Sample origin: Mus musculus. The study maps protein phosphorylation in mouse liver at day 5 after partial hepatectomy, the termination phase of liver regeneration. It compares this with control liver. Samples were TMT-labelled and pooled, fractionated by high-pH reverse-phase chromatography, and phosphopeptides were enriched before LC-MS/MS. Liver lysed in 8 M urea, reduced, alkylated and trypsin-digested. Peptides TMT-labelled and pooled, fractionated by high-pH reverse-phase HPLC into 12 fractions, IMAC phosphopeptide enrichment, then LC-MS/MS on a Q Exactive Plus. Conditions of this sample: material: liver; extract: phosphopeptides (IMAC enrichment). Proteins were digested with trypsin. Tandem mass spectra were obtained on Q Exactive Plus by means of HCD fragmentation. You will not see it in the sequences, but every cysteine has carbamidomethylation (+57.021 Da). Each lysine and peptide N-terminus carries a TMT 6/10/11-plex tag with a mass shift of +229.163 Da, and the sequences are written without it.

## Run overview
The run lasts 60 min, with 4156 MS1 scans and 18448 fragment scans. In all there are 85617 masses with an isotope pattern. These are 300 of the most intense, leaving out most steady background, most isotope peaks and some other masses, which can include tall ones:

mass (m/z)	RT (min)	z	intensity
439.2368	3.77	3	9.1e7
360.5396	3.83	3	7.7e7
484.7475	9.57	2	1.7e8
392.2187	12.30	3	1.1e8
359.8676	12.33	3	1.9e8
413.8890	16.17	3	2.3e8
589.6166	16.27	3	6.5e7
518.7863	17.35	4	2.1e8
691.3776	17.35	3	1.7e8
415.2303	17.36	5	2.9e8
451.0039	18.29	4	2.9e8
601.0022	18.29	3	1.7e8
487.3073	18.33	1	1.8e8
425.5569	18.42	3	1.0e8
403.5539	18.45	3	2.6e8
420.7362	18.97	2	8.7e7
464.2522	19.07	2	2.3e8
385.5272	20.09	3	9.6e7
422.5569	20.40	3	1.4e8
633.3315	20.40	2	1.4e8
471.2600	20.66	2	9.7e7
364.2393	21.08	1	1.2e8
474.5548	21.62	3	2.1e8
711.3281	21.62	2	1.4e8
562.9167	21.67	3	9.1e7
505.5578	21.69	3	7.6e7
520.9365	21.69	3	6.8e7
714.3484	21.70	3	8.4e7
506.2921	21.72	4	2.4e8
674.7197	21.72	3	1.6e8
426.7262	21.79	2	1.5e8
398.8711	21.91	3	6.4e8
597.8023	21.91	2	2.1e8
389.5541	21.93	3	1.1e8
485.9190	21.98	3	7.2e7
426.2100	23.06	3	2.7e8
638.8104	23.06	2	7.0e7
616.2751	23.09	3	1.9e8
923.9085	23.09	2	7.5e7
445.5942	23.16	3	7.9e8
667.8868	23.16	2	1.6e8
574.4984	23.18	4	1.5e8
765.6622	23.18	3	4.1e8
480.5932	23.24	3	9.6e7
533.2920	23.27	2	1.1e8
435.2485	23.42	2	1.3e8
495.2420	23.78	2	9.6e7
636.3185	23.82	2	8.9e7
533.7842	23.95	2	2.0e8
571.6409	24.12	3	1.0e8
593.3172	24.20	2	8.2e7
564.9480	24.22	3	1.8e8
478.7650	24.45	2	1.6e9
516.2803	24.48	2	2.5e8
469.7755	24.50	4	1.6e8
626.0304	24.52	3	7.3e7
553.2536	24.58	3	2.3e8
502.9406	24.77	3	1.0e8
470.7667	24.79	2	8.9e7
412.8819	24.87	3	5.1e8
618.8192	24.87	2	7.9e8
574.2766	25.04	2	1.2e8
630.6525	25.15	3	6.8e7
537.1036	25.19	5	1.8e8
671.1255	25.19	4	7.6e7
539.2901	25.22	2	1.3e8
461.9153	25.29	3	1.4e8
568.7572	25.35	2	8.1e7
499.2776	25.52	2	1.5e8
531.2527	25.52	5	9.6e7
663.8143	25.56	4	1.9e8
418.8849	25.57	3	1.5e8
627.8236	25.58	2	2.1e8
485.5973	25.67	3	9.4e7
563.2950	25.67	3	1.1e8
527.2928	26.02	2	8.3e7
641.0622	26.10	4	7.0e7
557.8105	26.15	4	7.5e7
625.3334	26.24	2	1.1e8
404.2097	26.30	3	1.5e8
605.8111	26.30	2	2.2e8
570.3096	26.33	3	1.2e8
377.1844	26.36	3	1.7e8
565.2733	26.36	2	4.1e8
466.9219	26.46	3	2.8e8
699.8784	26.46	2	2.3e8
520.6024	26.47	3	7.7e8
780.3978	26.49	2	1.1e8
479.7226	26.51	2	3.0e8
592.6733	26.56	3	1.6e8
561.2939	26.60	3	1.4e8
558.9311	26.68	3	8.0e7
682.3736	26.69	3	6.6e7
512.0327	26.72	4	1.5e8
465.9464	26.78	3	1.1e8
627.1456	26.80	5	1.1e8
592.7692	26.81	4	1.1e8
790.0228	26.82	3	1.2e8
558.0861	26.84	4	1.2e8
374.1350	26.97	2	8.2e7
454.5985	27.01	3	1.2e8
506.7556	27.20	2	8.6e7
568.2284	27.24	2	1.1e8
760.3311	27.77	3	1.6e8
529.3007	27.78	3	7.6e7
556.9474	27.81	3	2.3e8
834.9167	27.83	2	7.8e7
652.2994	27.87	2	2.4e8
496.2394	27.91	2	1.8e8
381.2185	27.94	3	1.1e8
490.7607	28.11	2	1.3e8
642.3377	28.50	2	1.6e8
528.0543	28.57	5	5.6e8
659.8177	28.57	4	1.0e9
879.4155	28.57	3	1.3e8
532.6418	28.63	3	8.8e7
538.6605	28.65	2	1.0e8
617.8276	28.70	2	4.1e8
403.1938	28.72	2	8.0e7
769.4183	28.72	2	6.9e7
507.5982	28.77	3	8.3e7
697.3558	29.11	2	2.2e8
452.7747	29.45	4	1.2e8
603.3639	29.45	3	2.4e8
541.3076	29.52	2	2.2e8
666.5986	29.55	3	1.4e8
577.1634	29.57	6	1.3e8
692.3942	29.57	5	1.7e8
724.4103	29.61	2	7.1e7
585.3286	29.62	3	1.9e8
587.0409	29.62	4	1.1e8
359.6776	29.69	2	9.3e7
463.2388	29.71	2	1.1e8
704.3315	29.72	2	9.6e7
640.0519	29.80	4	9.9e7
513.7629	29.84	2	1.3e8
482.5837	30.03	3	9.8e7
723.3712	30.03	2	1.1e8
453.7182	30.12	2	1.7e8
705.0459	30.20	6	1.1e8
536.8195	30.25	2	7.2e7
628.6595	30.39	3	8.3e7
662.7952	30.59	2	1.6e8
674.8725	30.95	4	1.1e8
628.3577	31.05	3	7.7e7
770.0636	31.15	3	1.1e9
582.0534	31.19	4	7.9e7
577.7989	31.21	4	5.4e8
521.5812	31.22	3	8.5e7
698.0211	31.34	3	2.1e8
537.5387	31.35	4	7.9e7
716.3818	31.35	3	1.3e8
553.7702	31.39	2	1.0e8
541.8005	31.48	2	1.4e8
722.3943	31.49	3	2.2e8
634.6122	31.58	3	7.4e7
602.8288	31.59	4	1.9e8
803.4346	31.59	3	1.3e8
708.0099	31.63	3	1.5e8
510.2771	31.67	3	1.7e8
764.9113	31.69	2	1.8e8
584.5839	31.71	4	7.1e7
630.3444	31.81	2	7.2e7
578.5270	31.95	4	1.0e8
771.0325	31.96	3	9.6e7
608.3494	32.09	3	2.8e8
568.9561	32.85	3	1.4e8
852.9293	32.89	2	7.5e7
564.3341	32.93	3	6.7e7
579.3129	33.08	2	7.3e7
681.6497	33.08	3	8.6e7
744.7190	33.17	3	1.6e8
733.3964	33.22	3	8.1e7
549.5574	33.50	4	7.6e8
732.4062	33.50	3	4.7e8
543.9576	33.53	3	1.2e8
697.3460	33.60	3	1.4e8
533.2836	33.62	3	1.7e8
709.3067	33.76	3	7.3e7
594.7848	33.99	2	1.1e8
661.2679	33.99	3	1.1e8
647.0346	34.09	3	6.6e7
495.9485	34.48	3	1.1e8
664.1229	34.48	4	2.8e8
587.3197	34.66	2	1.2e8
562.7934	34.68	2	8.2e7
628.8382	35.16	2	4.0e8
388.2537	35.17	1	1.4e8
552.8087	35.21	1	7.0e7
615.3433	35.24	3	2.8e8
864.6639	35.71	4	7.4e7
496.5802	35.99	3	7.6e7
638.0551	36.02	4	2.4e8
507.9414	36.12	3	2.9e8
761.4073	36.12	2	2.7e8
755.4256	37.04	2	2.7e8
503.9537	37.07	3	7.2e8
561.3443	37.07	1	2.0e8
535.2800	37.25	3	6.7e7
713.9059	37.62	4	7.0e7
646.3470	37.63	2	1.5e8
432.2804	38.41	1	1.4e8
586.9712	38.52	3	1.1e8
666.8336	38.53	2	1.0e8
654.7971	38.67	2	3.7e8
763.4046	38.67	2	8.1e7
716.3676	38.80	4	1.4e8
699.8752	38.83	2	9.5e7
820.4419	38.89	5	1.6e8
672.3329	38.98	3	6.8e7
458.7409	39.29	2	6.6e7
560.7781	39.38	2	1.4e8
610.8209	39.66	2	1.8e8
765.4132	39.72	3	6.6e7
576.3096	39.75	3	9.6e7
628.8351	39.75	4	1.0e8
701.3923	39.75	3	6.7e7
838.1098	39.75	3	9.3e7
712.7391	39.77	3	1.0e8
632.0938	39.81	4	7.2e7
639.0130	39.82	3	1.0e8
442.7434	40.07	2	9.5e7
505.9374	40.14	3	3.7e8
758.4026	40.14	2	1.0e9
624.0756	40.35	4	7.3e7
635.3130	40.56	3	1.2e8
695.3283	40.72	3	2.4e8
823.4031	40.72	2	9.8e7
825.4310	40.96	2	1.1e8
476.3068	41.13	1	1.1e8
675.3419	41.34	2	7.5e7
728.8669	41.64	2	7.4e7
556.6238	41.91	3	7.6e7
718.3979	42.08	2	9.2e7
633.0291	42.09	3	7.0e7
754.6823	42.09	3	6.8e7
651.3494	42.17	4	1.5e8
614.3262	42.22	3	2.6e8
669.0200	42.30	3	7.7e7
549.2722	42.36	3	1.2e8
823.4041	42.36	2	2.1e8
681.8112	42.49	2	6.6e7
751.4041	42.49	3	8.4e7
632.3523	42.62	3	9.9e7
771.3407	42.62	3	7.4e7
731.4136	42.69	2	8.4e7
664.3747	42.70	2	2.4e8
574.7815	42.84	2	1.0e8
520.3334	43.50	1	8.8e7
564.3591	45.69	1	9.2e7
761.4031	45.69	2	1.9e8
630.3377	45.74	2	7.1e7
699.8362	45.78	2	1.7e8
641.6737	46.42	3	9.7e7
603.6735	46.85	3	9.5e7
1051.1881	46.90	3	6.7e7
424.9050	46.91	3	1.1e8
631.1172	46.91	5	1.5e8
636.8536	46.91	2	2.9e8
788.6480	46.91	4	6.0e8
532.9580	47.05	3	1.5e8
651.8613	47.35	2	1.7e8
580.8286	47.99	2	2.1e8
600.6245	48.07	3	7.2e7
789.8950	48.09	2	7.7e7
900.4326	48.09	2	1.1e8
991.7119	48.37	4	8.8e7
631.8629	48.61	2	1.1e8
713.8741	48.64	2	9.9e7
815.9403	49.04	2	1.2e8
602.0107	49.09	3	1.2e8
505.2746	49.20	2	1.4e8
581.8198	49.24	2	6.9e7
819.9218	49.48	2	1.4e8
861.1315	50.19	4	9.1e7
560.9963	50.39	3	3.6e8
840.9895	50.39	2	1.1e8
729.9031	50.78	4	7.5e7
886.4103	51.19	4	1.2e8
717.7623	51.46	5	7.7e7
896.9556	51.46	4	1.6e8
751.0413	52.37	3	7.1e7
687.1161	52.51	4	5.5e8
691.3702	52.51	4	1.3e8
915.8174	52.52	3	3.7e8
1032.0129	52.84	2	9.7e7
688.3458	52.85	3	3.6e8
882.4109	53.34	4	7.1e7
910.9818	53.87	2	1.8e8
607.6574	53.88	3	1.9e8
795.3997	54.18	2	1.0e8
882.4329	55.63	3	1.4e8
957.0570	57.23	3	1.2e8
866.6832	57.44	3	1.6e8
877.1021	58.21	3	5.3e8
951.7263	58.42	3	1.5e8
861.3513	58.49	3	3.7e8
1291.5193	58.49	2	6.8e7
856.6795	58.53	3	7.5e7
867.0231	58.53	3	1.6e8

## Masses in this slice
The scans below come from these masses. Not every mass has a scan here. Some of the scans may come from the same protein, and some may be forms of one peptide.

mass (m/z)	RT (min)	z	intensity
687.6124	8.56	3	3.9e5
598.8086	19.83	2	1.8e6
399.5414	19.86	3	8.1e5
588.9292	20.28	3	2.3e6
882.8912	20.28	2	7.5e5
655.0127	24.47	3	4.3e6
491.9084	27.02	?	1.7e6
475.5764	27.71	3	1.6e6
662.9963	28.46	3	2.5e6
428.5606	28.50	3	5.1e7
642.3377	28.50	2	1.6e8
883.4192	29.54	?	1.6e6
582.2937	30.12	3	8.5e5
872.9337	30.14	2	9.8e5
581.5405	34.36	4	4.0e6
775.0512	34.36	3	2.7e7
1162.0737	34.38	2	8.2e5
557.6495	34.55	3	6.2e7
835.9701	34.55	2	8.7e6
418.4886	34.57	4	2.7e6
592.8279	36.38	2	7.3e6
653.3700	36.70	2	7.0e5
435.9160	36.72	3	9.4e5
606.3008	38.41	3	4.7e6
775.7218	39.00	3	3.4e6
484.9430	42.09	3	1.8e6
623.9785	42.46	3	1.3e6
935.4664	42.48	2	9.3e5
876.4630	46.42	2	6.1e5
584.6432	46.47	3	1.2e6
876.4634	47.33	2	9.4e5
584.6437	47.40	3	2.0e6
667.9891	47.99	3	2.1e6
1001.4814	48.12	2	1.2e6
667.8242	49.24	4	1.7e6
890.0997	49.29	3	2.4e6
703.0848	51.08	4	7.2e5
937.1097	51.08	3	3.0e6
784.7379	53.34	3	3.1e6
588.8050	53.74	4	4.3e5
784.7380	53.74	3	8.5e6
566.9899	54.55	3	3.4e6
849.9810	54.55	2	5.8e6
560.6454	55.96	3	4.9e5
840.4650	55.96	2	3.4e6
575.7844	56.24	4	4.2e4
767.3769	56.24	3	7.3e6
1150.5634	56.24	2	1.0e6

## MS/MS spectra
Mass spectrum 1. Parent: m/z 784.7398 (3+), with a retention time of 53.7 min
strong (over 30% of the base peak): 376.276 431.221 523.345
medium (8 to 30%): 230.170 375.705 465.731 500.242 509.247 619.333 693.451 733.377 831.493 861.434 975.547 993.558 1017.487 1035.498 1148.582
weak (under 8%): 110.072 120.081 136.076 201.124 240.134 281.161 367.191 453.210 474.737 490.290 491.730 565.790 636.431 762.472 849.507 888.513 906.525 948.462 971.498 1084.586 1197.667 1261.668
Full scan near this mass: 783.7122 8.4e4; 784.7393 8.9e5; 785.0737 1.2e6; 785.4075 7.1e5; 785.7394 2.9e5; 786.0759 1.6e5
Shortlist:
1. M[Oxidation]LENQSSLLSGSS[Phospho]GIFK	good
2. M[Oxidation]LENQSSLLSGS[Phospho]SGIFK	speculative
The peaks do not settle the modification site.
Identified fragments for the leading candidate: 120.081: imm. F, 201.124: SL internal, 230.170: tag ion, 376.276: y1+, 465.731: y6-NH3++, 490.290: b2+, 523.345: y2+, 619.333: b3+, 636.431: y3+, 693.451: y4+, 733.377: b4+, 762.472: y5-H3PO4+, 849.507: y6-H3PO4+, 861.434: b5+, 906.525: y7-H3PO4+, 948.462: b6+, 971.498: b7-CH4SO+, 993.558: y8-H3PO4+, 1017.487: b7-H2O+, 1035.498: b7+, 1084.586: b8-CH4SO+, 1148.582: b8+, 1197.667: b9-CH4SO+, 1261.668: b9+

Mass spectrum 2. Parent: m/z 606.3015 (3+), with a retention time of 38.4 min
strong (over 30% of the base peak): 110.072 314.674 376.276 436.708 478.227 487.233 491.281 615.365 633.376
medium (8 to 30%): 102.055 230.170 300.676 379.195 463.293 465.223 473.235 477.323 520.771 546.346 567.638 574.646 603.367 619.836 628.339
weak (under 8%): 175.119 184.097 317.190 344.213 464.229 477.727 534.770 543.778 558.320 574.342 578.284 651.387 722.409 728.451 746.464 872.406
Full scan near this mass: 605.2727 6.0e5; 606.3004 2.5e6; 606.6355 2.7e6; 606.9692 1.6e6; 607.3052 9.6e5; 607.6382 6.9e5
Shortlist:
1. NFHEDTLSS[Phospho]TK	tentative
2. NFHEDTLS[Phospho]STK	speculative
3. NFHEDT[Phospho]LSSTK	speculative
The peaks do not settle the modification site.
Identified fragments for the leading candidate: 102.055: imm. E, 110.072: imm. H, 230.170: tag ion, 314.674: b3++, 317.190: y4-H3PO4++, 344.213: b1+, 376.276: y1+, 379.195: b4++, 436.708: b5++, 477.323: y2+, 478.227: b6-H2O++, 487.233: b6++, 491.281: b2+, 534.770: b7-H2O++, 543.778: b7++, 546.346: y3-H3PO4+, 578.284: b8-H2O++, 628.339: b3+, 633.376: y4-H3PO4+, 746.464: y5-H3PO4+, 872.406: b5+

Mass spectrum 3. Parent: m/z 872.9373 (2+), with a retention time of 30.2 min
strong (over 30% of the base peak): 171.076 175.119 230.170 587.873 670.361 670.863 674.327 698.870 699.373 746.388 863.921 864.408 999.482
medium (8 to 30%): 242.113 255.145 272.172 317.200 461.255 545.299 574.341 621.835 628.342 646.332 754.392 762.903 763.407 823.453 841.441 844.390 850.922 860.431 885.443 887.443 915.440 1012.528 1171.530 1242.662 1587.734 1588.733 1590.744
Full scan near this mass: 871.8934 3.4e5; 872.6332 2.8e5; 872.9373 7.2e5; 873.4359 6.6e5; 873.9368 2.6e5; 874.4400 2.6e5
Shortlist:
1. SSGIGDNPGGETATPR	firm
Identified fragments: 175.119: y1+, 230.170: tag ion, 255.145: y2-NH3+, 272.172: y2+, 317.200: b1+, 461.255: b3+, 545.299: y5+, 574.341: b4+, 746.388: b6+, 860.431: b7+, 885.443: y9+, 999.482: y10+, 1171.530: y12+

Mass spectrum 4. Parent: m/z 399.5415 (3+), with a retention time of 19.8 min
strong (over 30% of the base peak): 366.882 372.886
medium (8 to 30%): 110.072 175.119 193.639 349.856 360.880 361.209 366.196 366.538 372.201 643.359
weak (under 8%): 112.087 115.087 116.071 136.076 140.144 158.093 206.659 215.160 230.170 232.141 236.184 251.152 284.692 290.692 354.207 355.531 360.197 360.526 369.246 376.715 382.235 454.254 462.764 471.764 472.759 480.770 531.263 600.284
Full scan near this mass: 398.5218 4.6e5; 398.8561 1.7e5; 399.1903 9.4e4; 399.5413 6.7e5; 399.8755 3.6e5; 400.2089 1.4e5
Shortlist:
1. RLS[Phospho]GNQGR	firm
Identified fragments: 112.087: imm. R-NH3, 158.093: y1-NH3+, 175.119: y1+, 193.639: b1++, 230.170: tag ion, 232.141: y2+, 284.692: b3-H3PO4++, 360.197: y3+, 366.882: precursor-H3PO4+++, 462.764: b7-H3PO4++, 531.263: y5+, 600.284: y6-H3PO4+

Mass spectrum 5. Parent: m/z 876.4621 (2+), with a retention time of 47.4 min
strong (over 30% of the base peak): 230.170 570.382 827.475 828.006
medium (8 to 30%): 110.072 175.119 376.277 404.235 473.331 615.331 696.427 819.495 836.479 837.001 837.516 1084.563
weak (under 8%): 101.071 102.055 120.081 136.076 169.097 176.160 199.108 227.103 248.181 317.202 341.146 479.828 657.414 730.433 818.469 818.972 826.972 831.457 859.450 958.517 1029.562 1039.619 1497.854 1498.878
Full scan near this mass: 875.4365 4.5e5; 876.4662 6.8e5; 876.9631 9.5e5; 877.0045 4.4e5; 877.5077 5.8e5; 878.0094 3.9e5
Shortlist:
1. SSPNPFVGS[Phospho]PPK	firm
Identified fragments: 120.081: imm. F, 230.170: tag ion, 317.202: b1+, 376.277: y1+, 404.235: b2+, 473.331: y2+, 570.382: y3+, 615.331: b4+, 696.427: y5-H3PO4+, 827.475: precursor-H3PO4++, 831.457: a6+, 859.450: b6+, 958.517: b7+, 1039.619: y8-H3PO4+, 1084.563: b9-H3PO4+

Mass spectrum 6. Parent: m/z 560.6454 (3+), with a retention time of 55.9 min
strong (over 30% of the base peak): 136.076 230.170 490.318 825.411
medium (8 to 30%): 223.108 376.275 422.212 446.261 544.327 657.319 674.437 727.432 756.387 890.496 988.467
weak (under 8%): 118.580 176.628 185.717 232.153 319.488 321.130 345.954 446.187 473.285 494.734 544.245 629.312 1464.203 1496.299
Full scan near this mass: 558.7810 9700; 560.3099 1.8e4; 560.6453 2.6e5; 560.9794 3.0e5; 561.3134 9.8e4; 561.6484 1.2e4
Shortlist:
1. S[Phospho]FLVSYIANK	firm
Identified fragments: 136.076: imm. Y, 230.170: tag ion, 376.275: y1+, 446.261: b2-H3PO4+, 490.318: y2+, 544.327: y3-NH3+, 657.319: b3+, 674.437: y4+, 756.387: b4+, 825.411: b5-H2O+, 988.467: b6-H2O+

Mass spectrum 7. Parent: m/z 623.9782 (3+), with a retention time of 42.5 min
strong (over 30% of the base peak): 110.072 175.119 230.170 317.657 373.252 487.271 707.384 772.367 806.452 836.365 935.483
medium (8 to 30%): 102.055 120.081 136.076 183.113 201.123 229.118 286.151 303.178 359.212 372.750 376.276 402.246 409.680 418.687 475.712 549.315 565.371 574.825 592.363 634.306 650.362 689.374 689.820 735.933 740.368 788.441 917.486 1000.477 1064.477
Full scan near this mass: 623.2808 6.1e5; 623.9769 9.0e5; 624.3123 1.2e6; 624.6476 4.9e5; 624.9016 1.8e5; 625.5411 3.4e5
Shortlist:
1. EQM[Oxidation]SDVEVGTFVQR	firm
Identified fragments: 102.055: imm. E, 120.081: imm. F, 175.119: y1+, 201.123: VE-CO internal, 229.118: VE internal, 230.170: tag ion, 286.151: y2-NH3+, 303.178: y2+, 359.212: b1+, 402.246: y3+, 487.271: b2+, 549.315: y4+, 634.306: b3+, 650.362: y5+, 689.374: y6-H2O+, 707.384: y6+, 772.367: b5-CH4SO+, 788.441: y7-H2O+, 806.452: y7+, 836.365: b5+, 917.486: y8-H2O+, 1000.477: b7-CH4SO+, 1064.477: b7+

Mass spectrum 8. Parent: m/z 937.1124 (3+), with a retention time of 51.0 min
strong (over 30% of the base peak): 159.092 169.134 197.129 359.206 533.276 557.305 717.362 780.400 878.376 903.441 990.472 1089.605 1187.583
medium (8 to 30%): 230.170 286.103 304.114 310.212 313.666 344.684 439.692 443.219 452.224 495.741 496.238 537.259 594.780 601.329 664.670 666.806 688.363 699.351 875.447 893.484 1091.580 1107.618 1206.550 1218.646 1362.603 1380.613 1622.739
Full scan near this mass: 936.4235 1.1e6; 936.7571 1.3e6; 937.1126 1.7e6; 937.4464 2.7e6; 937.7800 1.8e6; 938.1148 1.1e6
Shortlist:
1. ESSPSWSTDSSLEPVLPGS[Phospho]PTPSR	firm
Identified fragments: 159.092: imm. W, 169.134: PV-CO internal, 197.129: PV internal, 230.170: tag ion, 286.103: STD-H2O internal, 304.114: STD internal, 310.212: PVL internal, 313.666: y6-H3PO4++, 439.692: y8++, 496.238: y9++, 533.276: b3+, 537.259: y10-NH3++, 557.305: y5+, 699.351: b5-H2O+, 717.362: b5+, 780.400: y8-H3PO4+, 875.447: a6+, 878.376: y8+, 893.484: y9-H3PO4+, 903.441: b6+, 990.472: b7+, 1089.605: y11-H3PO4+, 1187.583: y11+, 1206.550: b9+, 1218.646: y12-H3PO4+, 1362.603: b11-H2O+, 1380.613: b11+, 1622.739: b13+

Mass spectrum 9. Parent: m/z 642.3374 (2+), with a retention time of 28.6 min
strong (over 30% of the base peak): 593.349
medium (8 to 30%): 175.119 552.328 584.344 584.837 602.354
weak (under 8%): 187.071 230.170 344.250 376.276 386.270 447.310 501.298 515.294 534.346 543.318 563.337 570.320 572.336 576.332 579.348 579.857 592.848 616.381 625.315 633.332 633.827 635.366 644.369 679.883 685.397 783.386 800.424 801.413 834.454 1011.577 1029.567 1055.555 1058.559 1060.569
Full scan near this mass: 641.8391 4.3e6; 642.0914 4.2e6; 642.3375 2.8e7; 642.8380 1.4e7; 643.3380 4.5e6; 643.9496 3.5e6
Shortlist:
1. RDS[Phospho]VLAASR	good
2. RDSVLAAS[Phospho]R	speculative
The peaks do not settle the modification site.
Identified fragments for the leading candidate: 175.119: y1+, 230.170: tag ion, 386.270: b1+, 501.298: b2+, 570.320: b3-H3PO4+, 593.349: precursor-H3PO4++, 616.381: y6+, 633.332: precursor-H2O++, 633.827: precursor-NH3++, 685.397: y7-H3PO4+, 783.386: y7+, 800.424: y8-H3PO4+, 1011.577: b8-H3PO4+

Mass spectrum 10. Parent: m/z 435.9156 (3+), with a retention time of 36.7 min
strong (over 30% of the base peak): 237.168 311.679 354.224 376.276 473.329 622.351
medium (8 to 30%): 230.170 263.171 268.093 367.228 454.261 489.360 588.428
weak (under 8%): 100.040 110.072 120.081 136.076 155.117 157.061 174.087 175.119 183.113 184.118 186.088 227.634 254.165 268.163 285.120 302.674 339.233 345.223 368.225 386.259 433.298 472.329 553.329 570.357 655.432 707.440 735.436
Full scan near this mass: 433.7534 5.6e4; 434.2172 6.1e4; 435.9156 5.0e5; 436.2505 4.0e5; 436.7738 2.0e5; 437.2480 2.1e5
Shortlist:
1. HSVS[Phospho]LPK	firm
Identified fragments: 110.072: imm. H, 184.118: b1++, 227.634: b2++, 230.170: tag ion, 237.168: y2++, 268.163: b3-H2O++, 311.679: b4-H3PO4++, 339.233: a1+, 367.228: b1+, 376.276: y1+, 454.261: b2+, 473.329: y2+, 553.329: b3+, 622.351: b4-H3PO4+, 655.432: y4-H3PO4+, 735.436: b5-H3PO4+

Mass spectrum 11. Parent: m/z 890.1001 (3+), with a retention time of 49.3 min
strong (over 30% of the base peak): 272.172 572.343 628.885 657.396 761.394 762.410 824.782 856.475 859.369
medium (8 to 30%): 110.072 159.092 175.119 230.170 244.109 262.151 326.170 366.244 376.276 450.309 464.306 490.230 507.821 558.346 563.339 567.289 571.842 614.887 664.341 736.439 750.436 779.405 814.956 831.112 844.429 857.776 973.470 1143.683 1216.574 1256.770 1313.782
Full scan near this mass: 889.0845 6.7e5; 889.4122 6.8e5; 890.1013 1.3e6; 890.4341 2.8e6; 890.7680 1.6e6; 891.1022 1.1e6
Shortlist:
1. KGSPVSEIGWET[Phospho]PPPES[Phospho]PR	firm
Identified fragments: 159.092: imm. W, 175.119: y1+, 230.170: tag ion, 244.109: GW internal, 272.172: y2+, 366.244: b3++, 464.306: b5++, 507.821: b6++, 563.339: b7-H2O++, 567.289: y5-H3PO4+, 572.343: b7++, 628.885: b8++, 657.396: b9++, 664.341: y6-H3PO4+, 750.436: b10++, 761.394: y7-H3PO4+, 814.956: b11++, 856.475: b12-H3PO4++, 859.369: y7+, 1143.683: b7+, 1256.770: b8+, 1313.782: b9+

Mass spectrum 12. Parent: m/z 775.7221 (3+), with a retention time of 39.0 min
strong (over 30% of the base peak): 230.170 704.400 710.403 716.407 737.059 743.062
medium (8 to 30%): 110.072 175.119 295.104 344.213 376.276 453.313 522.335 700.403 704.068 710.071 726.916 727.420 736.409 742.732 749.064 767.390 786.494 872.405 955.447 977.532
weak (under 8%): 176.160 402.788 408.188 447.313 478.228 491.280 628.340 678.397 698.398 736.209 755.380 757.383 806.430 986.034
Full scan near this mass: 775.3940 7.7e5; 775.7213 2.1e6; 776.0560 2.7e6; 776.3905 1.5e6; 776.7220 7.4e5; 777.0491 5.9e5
Shortlist:
1. NFHEDT[Phospho]LSS[Phospho]TKAK	tentative
2. NFHEDT[Phospho]LS[Phospho]STKAK	speculative
3. NFHEDTLS[Phospho]S[Phospho]TKAK	speculative
The peaks do not settle the modification site.
Identified fragments for the leading candidate: 110.072: imm. H, 230.170: tag ion, 344.213: b1+, 376.276: y1+, 402.788: y3++, 447.313: y2+, 453.313: y4++, 478.228: b6-H3PO4++, 491.280: b2+, 628.340: b3+, 743.062: precursor-H3PO4+++, 757.383: b4+, 872.405: b5+, 955.447: b6-H3PO4+

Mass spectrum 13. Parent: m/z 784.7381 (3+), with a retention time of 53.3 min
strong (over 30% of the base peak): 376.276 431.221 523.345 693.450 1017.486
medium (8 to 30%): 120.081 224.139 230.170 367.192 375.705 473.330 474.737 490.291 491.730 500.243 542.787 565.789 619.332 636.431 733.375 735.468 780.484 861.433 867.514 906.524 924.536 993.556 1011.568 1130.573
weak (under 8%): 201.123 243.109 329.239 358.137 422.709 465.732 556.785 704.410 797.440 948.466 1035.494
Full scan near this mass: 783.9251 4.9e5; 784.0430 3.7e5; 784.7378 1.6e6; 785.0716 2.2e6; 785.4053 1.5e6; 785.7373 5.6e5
Same precursor as scan 1 and at about the same time. A modification may sit on another residue here, which would move the fragments between the two sites. Shared peaks include scan 1's b3+, b4+, b5+, b6+, y1+, y2+, y3+ and y4+.
Shortlist:
1. M[Oxidation]LENQSS[Phospho]LLSGSSGIFK	good
2. M[Oxidation]LENQSSLLS[Phospho]GSSGIFK	speculative
The peaks do not settle the modification site.
Identified fragments for the leading candidate: 120.081: imm. F, 201.123: LS internal, 230.170: tag ion, 243.109: NQ internal, 376.276: y1+, 490.291: b2+, 523.345: y2+, 619.332: b3+, 636.431: y3+, 693.450: y4+, 733.375: b4+, 780.484: y5+, 797.440: b5-CH4SO+, 861.433: b5+, 867.514: y6+, 906.524: y7-H2O+, 924.536: y7+, 948.466: b6+, 993.556: y8-H2O+, 1011.568: y8+, 1017.486: b7-H3PO4+, 1130.573: b8-H3PO4+

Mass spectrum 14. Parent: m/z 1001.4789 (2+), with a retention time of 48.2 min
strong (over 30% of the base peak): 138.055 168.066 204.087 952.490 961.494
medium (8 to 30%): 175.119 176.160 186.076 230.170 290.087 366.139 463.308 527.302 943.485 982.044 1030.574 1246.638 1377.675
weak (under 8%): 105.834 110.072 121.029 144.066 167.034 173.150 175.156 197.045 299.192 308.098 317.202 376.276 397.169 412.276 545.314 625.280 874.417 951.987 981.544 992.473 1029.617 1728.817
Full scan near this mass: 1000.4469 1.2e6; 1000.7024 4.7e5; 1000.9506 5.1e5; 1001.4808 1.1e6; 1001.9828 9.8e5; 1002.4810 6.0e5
Shortlist:
1. S[Phospho]LDMTDNTNSQLVVR	good
Identified fragments: 175.119: y1+, 230.170: tag ion, 397.169: b1+, 412.276: b2-H3PO4+, 527.302: b3-H3PO4+, 625.280: b3+, 874.417: b6-H3PO4+, 952.490: precursor-H3PO4++, 992.473: precursor-H2O++, 1030.574: y9+, 1246.638: y11+, 1377.675: y12+

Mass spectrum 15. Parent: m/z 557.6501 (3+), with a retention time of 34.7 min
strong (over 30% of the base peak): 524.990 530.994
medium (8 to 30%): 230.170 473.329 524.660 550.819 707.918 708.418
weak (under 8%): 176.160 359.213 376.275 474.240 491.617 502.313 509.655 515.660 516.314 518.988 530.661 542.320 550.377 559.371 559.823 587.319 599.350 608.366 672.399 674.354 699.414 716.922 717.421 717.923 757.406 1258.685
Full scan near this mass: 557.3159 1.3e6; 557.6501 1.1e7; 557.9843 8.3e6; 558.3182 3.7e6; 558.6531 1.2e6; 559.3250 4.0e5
Shortlist:
1. EDLSKS[Phospho]PK	firm
Identified fragments: 230.170: tag ion, 359.213: b1+, 376.275: y1+, 473.329: y2+, 474.240: b2+, 516.314: b5++, 524.990: precursor-H3PO4+++, 550.819: b6-H3PO4++, 587.319: b3+, 599.350: y6++, 674.354: b4+

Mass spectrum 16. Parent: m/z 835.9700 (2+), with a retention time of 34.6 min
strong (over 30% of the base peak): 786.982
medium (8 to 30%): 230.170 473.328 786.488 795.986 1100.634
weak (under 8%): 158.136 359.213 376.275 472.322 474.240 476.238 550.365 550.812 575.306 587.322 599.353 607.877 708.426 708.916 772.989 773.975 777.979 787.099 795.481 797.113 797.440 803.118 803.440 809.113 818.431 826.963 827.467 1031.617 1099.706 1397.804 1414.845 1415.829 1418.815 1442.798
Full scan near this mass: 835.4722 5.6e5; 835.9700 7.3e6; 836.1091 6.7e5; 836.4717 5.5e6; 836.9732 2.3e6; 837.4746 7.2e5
Same neutral mass as scan 15, in a different charge state and at about the same time. The peaks in common include scan 15's b1+, b2+, b3+, y1+, y2+ and y6++.
Shortlist:
1. EDLSKS[Phospho]PK	firm
Identified fragments: 230.170: tag ion, 359.213: b1+, 376.275: y1+, 473.328: y2+, 474.240: b2+, 550.365: y6-H3PO4++, 587.322: b3+, 599.353: y6++, 607.877: y7-H3PO4++, 786.982: precursor-H3PO4++, 826.963: precursor-H2O++, 827.467: precursor-H2O++ M+1, 1031.617: b5+, 1100.634: b6-H3PO4+

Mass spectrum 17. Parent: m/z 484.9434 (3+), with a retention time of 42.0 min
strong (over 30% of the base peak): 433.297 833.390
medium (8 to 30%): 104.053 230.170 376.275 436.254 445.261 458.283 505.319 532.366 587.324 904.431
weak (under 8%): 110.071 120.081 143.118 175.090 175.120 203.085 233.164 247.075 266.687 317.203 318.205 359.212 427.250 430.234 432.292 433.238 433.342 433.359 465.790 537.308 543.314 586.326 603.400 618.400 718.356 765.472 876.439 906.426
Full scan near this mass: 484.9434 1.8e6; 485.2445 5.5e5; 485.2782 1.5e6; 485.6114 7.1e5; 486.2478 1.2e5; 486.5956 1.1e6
Shortlist: unidentified

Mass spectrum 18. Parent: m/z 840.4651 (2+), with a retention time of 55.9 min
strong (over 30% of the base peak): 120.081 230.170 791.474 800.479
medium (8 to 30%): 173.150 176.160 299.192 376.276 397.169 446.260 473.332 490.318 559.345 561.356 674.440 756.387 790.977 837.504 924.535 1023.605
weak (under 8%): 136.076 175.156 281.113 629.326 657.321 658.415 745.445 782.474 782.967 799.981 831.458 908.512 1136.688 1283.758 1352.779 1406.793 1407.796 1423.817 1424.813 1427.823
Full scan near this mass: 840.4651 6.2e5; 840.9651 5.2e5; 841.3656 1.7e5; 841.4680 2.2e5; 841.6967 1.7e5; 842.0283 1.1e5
The same neutral mass as scan 6, at another charge and at about the same time. Recurring here: scan 6's b3+, b4+, y1+, y2+ and y4+.
Shortlist:
1. S[Phospho]FLVSYIANK	firm
Identified fragments: 120.081: imm. F, 136.076: imm. Y, 230.170: tag ion, 376.276: y1+, 397.169: b1+, 446.260: b2-H3PO4+, 490.318: y2+, 559.345: b3-H3PO4+, 561.356: y3+, 629.326: a3+, 657.321: b3+, 658.415: b4-H3PO4+, 674.440: y4+, 745.445: b5-H3PO4+, 756.387: b4+, 791.474: precursor-H3PO4++, 831.458: precursor-H2O++, 837.504: y5+, 908.512: b6-H3PO4+, 924.535: y6+, 1023.605: y7+, 1136.688: y8+, 1283.758: y9+

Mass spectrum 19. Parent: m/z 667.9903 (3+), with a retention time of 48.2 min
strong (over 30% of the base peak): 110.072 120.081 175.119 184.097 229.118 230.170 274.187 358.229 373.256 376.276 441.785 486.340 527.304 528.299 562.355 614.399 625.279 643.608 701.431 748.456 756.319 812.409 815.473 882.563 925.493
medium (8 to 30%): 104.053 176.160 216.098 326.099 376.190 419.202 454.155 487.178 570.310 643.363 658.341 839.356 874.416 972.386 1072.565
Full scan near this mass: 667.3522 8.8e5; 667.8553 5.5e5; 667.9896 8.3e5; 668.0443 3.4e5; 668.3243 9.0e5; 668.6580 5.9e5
Shortlist:
1. S[Phospho]LDMTDNTNSQLVVR	firm
Identified fragments: 104.053: imm. M, 175.119: y1+, 230.170: tag ion, 274.187: y2+, 373.256: y3+, 486.340: y4+, 527.304: b3-H3PO4+, 614.399: y5+, 625.279: b3+, 658.341: b4-H3PO4+, 701.431: y6+, 756.319: b4+, 815.473: y7+, 839.356: b5-H2O+, 874.416: b6-H3PO4+, 972.386: b6+

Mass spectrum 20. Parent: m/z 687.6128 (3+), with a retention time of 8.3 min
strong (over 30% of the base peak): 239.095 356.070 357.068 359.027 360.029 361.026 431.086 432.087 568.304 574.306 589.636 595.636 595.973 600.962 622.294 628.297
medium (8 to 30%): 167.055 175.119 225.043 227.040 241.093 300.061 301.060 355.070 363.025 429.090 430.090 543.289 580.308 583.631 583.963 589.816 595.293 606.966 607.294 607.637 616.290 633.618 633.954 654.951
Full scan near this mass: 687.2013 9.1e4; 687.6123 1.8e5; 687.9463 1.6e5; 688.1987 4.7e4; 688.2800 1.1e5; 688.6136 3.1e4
Shortlist: none found

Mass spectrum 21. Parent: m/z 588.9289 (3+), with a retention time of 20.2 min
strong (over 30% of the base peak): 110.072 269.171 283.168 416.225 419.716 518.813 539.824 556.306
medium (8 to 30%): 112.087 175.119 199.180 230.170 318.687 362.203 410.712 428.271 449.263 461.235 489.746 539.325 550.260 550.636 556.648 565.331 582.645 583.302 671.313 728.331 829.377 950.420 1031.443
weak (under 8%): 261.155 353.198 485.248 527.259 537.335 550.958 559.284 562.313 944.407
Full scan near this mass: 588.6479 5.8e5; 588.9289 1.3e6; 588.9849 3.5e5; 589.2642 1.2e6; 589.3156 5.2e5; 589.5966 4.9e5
Shortlist:
1. PTHASDTGGES[Phospho]PGSR	firm
Identified fragments: 110.072: imm. H, 112.087: imm. R-NH3, 175.119: y1+, 230.170: tag ion, 283.168: b3++, 318.687: b4++, 353.198: b5-H2O++, 362.203: b5++, 410.712: b6-H2O++, 416.225: y4+, 419.716: b6++, 428.271: b2+, 461.235: b7-H2O++, 485.248: y5-H3PO4+, 489.746: b8-H2O++, 527.259: b9++, 537.335: a3+, 565.331: b3+, 671.313: y7-H3PO4+, 728.331: y8-H3PO4+, 829.377: y9-H3PO4+, 944.407: y10-H3PO4+, 1031.443: y11-H3PO4+

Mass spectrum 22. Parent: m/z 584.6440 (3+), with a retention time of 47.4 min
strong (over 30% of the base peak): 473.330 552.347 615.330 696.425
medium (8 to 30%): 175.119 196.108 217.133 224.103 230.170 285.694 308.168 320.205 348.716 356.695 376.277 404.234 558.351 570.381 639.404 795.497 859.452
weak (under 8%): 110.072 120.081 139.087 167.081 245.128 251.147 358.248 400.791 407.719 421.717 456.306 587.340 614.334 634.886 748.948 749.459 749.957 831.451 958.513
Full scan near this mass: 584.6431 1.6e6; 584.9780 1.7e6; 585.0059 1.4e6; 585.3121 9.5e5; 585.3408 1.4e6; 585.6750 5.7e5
Same neutral mass as scan 5, at another charge and at about the same time. Shared peaks include scan 5's b2+, b4+, b6+, b7+, y1+, y2+ and y3+.
Shortlist:
1. SSPNPFVGS[Phospho]PPK	firm
Identified fragments: 120.081: imm. F, 217.133: PF-CO internal, 230.170: tag ion, 245.128: PF internal, 285.694: y3++, 320.205: y4-H3PO4++, 348.716: y5-H3PO4++, 376.277: y1+, 404.234: b2+, 456.306: y2-NH3+, 473.330: y2+, 570.381: y3+, 615.330: b4+, 639.404: y4-H3PO4+, 696.425: y5-H3PO4+, 795.497: y6-H3PO4+, 831.451: a6+, 859.452: b6+, 958.513: b7+

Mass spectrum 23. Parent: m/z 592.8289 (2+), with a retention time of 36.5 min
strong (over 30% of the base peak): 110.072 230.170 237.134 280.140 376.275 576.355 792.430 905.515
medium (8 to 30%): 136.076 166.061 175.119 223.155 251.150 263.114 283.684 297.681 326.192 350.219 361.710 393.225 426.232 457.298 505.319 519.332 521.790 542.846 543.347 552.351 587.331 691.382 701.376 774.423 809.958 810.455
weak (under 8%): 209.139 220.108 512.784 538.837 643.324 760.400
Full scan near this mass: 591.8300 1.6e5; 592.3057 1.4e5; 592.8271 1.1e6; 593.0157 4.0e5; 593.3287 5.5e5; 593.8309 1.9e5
Shortlist: no reliable match

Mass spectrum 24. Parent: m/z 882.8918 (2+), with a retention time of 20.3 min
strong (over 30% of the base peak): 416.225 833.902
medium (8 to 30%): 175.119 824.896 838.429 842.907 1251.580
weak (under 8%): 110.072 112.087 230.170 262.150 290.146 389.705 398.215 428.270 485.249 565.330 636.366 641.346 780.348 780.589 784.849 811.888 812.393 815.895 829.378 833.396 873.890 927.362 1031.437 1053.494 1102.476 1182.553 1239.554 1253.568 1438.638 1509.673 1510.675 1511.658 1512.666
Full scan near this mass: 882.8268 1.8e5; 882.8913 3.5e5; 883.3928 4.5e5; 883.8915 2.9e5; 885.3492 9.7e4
The same neutral mass as scan 21, in a different charge state and at about the same time. The peaks in common include that scan's b2+, b3+, y1+ and y4+.
Shortlist:
1. PTHASDTGGES[Phospho]PGSR	firm
Identified fragments: 110.072: imm. H, 112.087: imm. R-NH3, 175.119: y1+, 230.170: tag ion, 262.150: y2+, 398.215: y4-H2O+, 416.225: y4+, 428.270: b2+, 485.249: y5-H3PO4+, 565.330: b3+, 636.366: b4+, 829.378: y9-H3PO4+, 833.902: precursor-H3PO4++, 838.429: b6+, 873.890: precursor-H2O++, 927.362: y9+, 1031.437: y11-H3PO4+, 1102.476: y12-H3PO4+, 1182.553: b10+, 1251.580: b11-H3PO4+

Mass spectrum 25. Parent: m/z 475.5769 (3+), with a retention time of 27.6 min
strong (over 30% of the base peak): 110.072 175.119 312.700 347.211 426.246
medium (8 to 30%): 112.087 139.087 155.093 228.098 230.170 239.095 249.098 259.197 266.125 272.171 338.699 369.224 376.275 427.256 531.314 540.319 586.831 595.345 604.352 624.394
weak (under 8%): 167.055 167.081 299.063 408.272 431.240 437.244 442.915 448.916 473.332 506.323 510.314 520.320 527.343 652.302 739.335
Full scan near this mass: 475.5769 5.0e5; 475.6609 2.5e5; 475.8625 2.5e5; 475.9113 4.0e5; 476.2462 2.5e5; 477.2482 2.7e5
Shortlist:
1. TPVPVCS[Phospho]LSR	speculative
2. TPVPVCSLS[Phospho]R	speculative
The peaks do not settle the modification site.
Identified fragments for the leading candidate: 112.087: imm. R-NH3, 175.119: y1+, 230.170: tag ion, 442.915: precursor-H3PO4+++, 527.343: b3+, 624.394: b4+

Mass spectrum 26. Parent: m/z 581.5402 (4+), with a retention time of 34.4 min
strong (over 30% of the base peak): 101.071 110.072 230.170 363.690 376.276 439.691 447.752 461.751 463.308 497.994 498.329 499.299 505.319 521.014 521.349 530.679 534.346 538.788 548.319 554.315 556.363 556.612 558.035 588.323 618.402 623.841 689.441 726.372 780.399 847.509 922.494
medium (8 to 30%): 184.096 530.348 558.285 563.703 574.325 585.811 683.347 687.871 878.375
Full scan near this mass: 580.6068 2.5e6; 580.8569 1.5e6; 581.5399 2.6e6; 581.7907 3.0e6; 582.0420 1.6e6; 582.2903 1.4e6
Shortlist:
1. GSGTGHPVPGVAQAPDS[Phospho]PAGVR	good
Identified fragments: 101.071: imm. Q, 110.072: imm. H, 230.170: tag ion, 363.690: b6++, 439.691: y8++, 461.751: b8++, 499.299: y5+, 538.788: b10++, 588.323: b11++, 623.841: b12++, 683.347: y7-H3PO4+, 687.871: b13++, 726.372: b6+, 780.399: y8-H3PO4+, 878.375: y8+, 922.494: b8+

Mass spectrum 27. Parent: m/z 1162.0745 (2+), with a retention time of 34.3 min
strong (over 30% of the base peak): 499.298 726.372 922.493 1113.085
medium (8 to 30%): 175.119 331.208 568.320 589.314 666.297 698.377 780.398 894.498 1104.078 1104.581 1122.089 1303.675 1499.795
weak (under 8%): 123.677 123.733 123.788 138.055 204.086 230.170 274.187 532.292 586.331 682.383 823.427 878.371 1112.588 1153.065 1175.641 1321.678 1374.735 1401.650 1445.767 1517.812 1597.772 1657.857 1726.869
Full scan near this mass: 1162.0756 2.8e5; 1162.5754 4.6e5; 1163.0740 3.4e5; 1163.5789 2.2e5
Same neutral mass as scan 26, at another charge and at about the same time. The peaks in common include scan 26's b6+, b8+, y5+ and y8+.
Shortlist:
1. GSGTGHPVPGVAQAPDS[Phospho]PAGVR	firm
Identified fragments: 175.119: y1+, 230.170: tag ion, 274.187: y2+, 331.208: y3+, 499.298: y5+, 532.292: b4+, 568.320: y6-H3PO4+, 589.314: b5+, 666.297: y6+, 698.377: a6+, 726.372: b6+, 780.398: y8-H3PO4+, 823.427: b7+, 878.371: y8+, 894.498: a8+, 922.493: b8+, 1113.085: precursor-H3PO4++, 1153.065: precursor-H2O++, 1175.641: b11+, 1303.675: y14-H3PO4+, 1374.735: b13+, 1401.650: y14+, 1445.767: b14+, 1499.795: y16-H3PO4+, 1597.772: y16+, 1657.857: b16+, 1726.869: b17-H3PO4+

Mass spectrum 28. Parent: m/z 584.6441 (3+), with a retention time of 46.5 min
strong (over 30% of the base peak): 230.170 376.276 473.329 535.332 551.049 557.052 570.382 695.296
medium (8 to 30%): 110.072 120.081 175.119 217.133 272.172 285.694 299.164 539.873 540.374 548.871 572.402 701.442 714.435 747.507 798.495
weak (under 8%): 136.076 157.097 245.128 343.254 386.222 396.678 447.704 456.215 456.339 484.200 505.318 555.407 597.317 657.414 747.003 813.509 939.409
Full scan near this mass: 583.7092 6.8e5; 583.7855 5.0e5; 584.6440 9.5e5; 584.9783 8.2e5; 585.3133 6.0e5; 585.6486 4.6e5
The same precursor as scan 22. A modification may sit on another residue here, which would move the fragments between the two sites. Recurring here: that scan's y1+, y2+, y3+ and y3++.
Shortlist:
1. SS[Phospho]PNPFVGSPPK	good
2. S[Phospho]SPNPFVGSPPK	speculative
The peaks do not settle the modification site.
Identified fragments for the leading candidate: 120.081: imm. F, 230.170: tag ion, 285.694: y3++, 376.276: y1+, 386.222: b2-H3PO4+, 473.329: y2+, 484.200: b2+, 570.382: y3+, 597.317: b4-H3PO4+, 657.414: y4+, 695.296: b4+, 714.435: y5+, 813.509: y6+, 939.409: b6+

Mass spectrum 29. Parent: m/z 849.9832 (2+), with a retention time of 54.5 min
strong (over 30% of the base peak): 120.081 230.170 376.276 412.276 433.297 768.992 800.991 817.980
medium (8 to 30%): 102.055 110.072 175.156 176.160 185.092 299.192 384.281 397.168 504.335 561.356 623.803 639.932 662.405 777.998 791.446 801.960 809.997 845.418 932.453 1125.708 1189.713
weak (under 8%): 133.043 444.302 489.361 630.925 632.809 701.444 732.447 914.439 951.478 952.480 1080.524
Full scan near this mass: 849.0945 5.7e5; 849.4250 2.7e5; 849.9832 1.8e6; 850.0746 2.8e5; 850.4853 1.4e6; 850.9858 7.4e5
Shortlist:
1. S[Phospho]LPITIEM[Oxidation]LK	good
Identified fragments: 102.055: imm. E, 230.170: tag ion, 376.276: y1+, 397.168: b1+, 412.276: b2-H3PO4+, 489.361: y2+, 701.444: y4-CH4SO+, 800.991: precursor-H3PO4++, 817.980: precursor-CH4SO++, 1125.708: y8-CH4SO+, 1189.713: y8+

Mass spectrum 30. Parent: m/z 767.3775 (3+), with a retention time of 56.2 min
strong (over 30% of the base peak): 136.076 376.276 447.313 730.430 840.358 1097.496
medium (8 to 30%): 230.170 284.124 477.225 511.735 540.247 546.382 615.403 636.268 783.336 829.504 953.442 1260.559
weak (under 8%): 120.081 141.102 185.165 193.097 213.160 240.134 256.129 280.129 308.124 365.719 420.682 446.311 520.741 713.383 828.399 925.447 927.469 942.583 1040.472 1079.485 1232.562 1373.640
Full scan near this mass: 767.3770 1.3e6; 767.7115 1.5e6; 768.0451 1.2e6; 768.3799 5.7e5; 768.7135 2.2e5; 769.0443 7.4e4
Shortlist:
1. MCDFGISGYLVDS[Phospho]VAK	firm
Identified fragments: 120.081: imm. F, 136.076: imm. Y, 185.165: LV-CO internal, 213.160: LV internal, 230.170: tag ion, 308.124: SGY internal, 365.719: y5-H3PO4++, 376.276: y1+, 447.313: y2+, 546.382: y3+, 615.403: y4-H3PO4+, 636.268: b3+, 713.383: y4+, 730.430: y5-H3PO4+, 783.336: b4+, 828.399: y5+, 829.504: y6-H3PO4+, 840.358: b5+, 925.447: a6+, 927.469: y6+, 942.583: y7-H3PO4+, 953.442: b6+, 1040.472: b7+, 1079.485: b8-H2O+, 1097.496: b8+, 1232.562: a9+, 1260.559: b9+, 1373.640: b10+

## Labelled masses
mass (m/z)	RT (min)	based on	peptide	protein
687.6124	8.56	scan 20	unknown	-
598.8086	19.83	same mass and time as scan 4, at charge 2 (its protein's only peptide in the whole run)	RLS[Phospho]GNQGR	Otud3 (rests on one peptide)
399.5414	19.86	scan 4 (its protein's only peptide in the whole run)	RLS[Phospho]GNQGR	Otud3 (rests on one peptide)
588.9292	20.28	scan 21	PTHASDTGGES[Phospho]PGSR	Lrba
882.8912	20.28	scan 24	PTHASDTGGES[Phospho]PGSR	Lrba
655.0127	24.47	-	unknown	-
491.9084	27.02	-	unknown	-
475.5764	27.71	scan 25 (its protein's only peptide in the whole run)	TPVPVCS[Phospho]LSR (only a guess)	Socs4, if the peptide is right (rests on one peptide)
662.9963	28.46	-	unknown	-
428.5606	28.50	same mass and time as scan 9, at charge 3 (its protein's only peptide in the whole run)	RDS[Phospho]VLAASR (site uncertain)	Itpr1 (rests on one peptide)
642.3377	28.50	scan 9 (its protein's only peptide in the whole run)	RDS[Phospho]VLAASR (site uncertain)	Itpr1 (rests on one peptide)
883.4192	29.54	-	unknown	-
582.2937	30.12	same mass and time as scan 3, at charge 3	SSGIGDNPGGETATPR	Lrba
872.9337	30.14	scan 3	SSGIGDNPGGETATPR	Lrba
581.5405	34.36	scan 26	GSGTGHPVPGVAQAPDS[Phospho]PAGVR	Sntb1
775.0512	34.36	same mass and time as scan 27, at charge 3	GSGTGHPVPGVAQAPDS[Phospho]PAGVR	Sntb1
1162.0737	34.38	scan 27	GSGTGHPVPGVAQAPDS[Phospho]PAGVR	Sntb1
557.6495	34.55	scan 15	EDLSKS[Phospho]PK	Arhgef7
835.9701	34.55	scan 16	EDLSKS[Phospho]PK	Arhgef7
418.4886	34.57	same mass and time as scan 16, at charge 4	EDLSKS[Phospho]PK	Arhgef7
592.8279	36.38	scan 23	unknown	-
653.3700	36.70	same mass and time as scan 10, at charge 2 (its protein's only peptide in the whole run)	HSVS[Phospho]LPK	Apool (rests on one peptide)
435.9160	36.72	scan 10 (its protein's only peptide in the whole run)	HSVS[Phospho]LPK	Apool (rests on one peptide)
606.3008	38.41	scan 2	NFHEDTLSS[Phospho]TK (site uncertain)	Adra1b
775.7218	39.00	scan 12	NFHEDT[Phospho]LSS[Phospho]TKAK (site uncertain)	Adra1b
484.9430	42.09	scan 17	unknown	-
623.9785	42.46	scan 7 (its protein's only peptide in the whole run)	EQM[Oxidation]SDVEVGTFVQR	Echdc2 (rests on one peptide)
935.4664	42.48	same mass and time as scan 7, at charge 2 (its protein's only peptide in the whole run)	EQM[Oxidation]SDVEVGTFVQR	Echdc2 (rests on one peptide)
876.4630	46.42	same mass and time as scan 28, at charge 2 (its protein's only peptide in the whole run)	SS[Phospho]PNPFVGSPPK (site uncertain)	Dab2 (rests on one peptide)
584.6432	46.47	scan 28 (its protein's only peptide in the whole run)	SS[Phospho]PNPFVGSPPK (site uncertain)	Dab2 (rests on one peptide)
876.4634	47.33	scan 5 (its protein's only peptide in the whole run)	SSPNPFVGS[Phospho]PPK	Dab2 (rests on one peptide)
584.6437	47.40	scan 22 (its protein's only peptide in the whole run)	SSPNPFVGS[Phospho]PPK	Dab2 (rests on one peptide)
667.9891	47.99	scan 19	S[Phospho]LDMTDNTNSQLVVR	Arhgef7
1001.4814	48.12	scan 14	S[Phospho]LDMTDNTNSQLVVR	Arhgef7
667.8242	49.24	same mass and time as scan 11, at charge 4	KGSPVSEIGWET[Phospho]PPPES[Phospho]PR	Sntb1
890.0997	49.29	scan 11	KGSPVSEIGWET[Phospho]PPPES[Phospho]PR	Sntb1
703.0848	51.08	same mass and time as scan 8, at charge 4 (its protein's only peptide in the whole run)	ESSPSWSTDSSLEPVLPGS[Phospho]PTPSR	Limd1 (rests on one peptide)
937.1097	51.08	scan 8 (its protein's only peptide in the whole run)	ESSPSWSTDSSLEPVLPGS[Phospho]PTPSR	Limd1 (rests on one peptide)
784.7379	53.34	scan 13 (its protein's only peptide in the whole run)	M[Oxidation]LENQSS[Phospho]LLSGSSGIFK (site uncertain)	Slc16a10 (rests on one peptide)
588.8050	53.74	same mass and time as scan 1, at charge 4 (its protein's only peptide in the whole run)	M[Oxidation]LENQSSLLSGSS[Phospho]GIFK (site uncertain)	Slc16a10 (rests on one peptide)
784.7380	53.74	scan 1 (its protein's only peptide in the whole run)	M[Oxidation]LENQSSLLSGSS[Phospho]GIFK (site uncertain)	Slc16a10 (rests on one peptide)
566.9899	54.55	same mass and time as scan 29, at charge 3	S[Phospho]LPITIEM[Oxidation]LK	Phactr4
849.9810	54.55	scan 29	S[Phospho]LPITIEM[Oxidation]LK	Phactr4
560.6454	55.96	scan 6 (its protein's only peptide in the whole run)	S[Phospho]FLVSYIANK	Qars1 (rests on one peptide)
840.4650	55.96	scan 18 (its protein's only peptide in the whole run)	S[Phospho]FLVSYIANK	Qars1 (rests on one peptide)
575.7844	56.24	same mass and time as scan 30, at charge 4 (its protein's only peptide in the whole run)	MCDFGISGYLVDS[Phospho]VAK	Map2k3 (or a close relative) (rests on one peptide)
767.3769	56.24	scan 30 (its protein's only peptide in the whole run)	MCDFGISGYLVDS[Phospho]VAK	Map2k3 (or a close relative) (rests on one peptide)
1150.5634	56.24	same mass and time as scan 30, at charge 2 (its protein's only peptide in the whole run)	MCDFGISGYLVDS[Phospho]VAK	Map2k3 (or a close relative) (rests on one peptide)

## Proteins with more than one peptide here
- Scans 2 and 12: 2 peptides of Alpha-1B adrenergic receptor (Adra1b, P97717). These scans cover residues 258-270 of its 514 residues.
- Scans 3, 21 and 24: 2 peptides of Lipopolysaccharide-responsive and beige-like anchor protein (Lrba, Q9ESE1). These scans cover residues 1760-1774 and 2668-2683 of its 2856 residues.
- Scans 11, 26 and 27: 2 peptides of Beta-1-syntrophin (Sntb1, Q99L88). These scans cover residues 70-91 and 202-220 of its 537 residues.
- Scans 14, 15, 16 and 19: 2 peptides of Rho guanine nucleotide exchange factor 7 (Arhgef7, Q9ES28). These scans cover residues 155-169 and 650-657 of its 862 residues.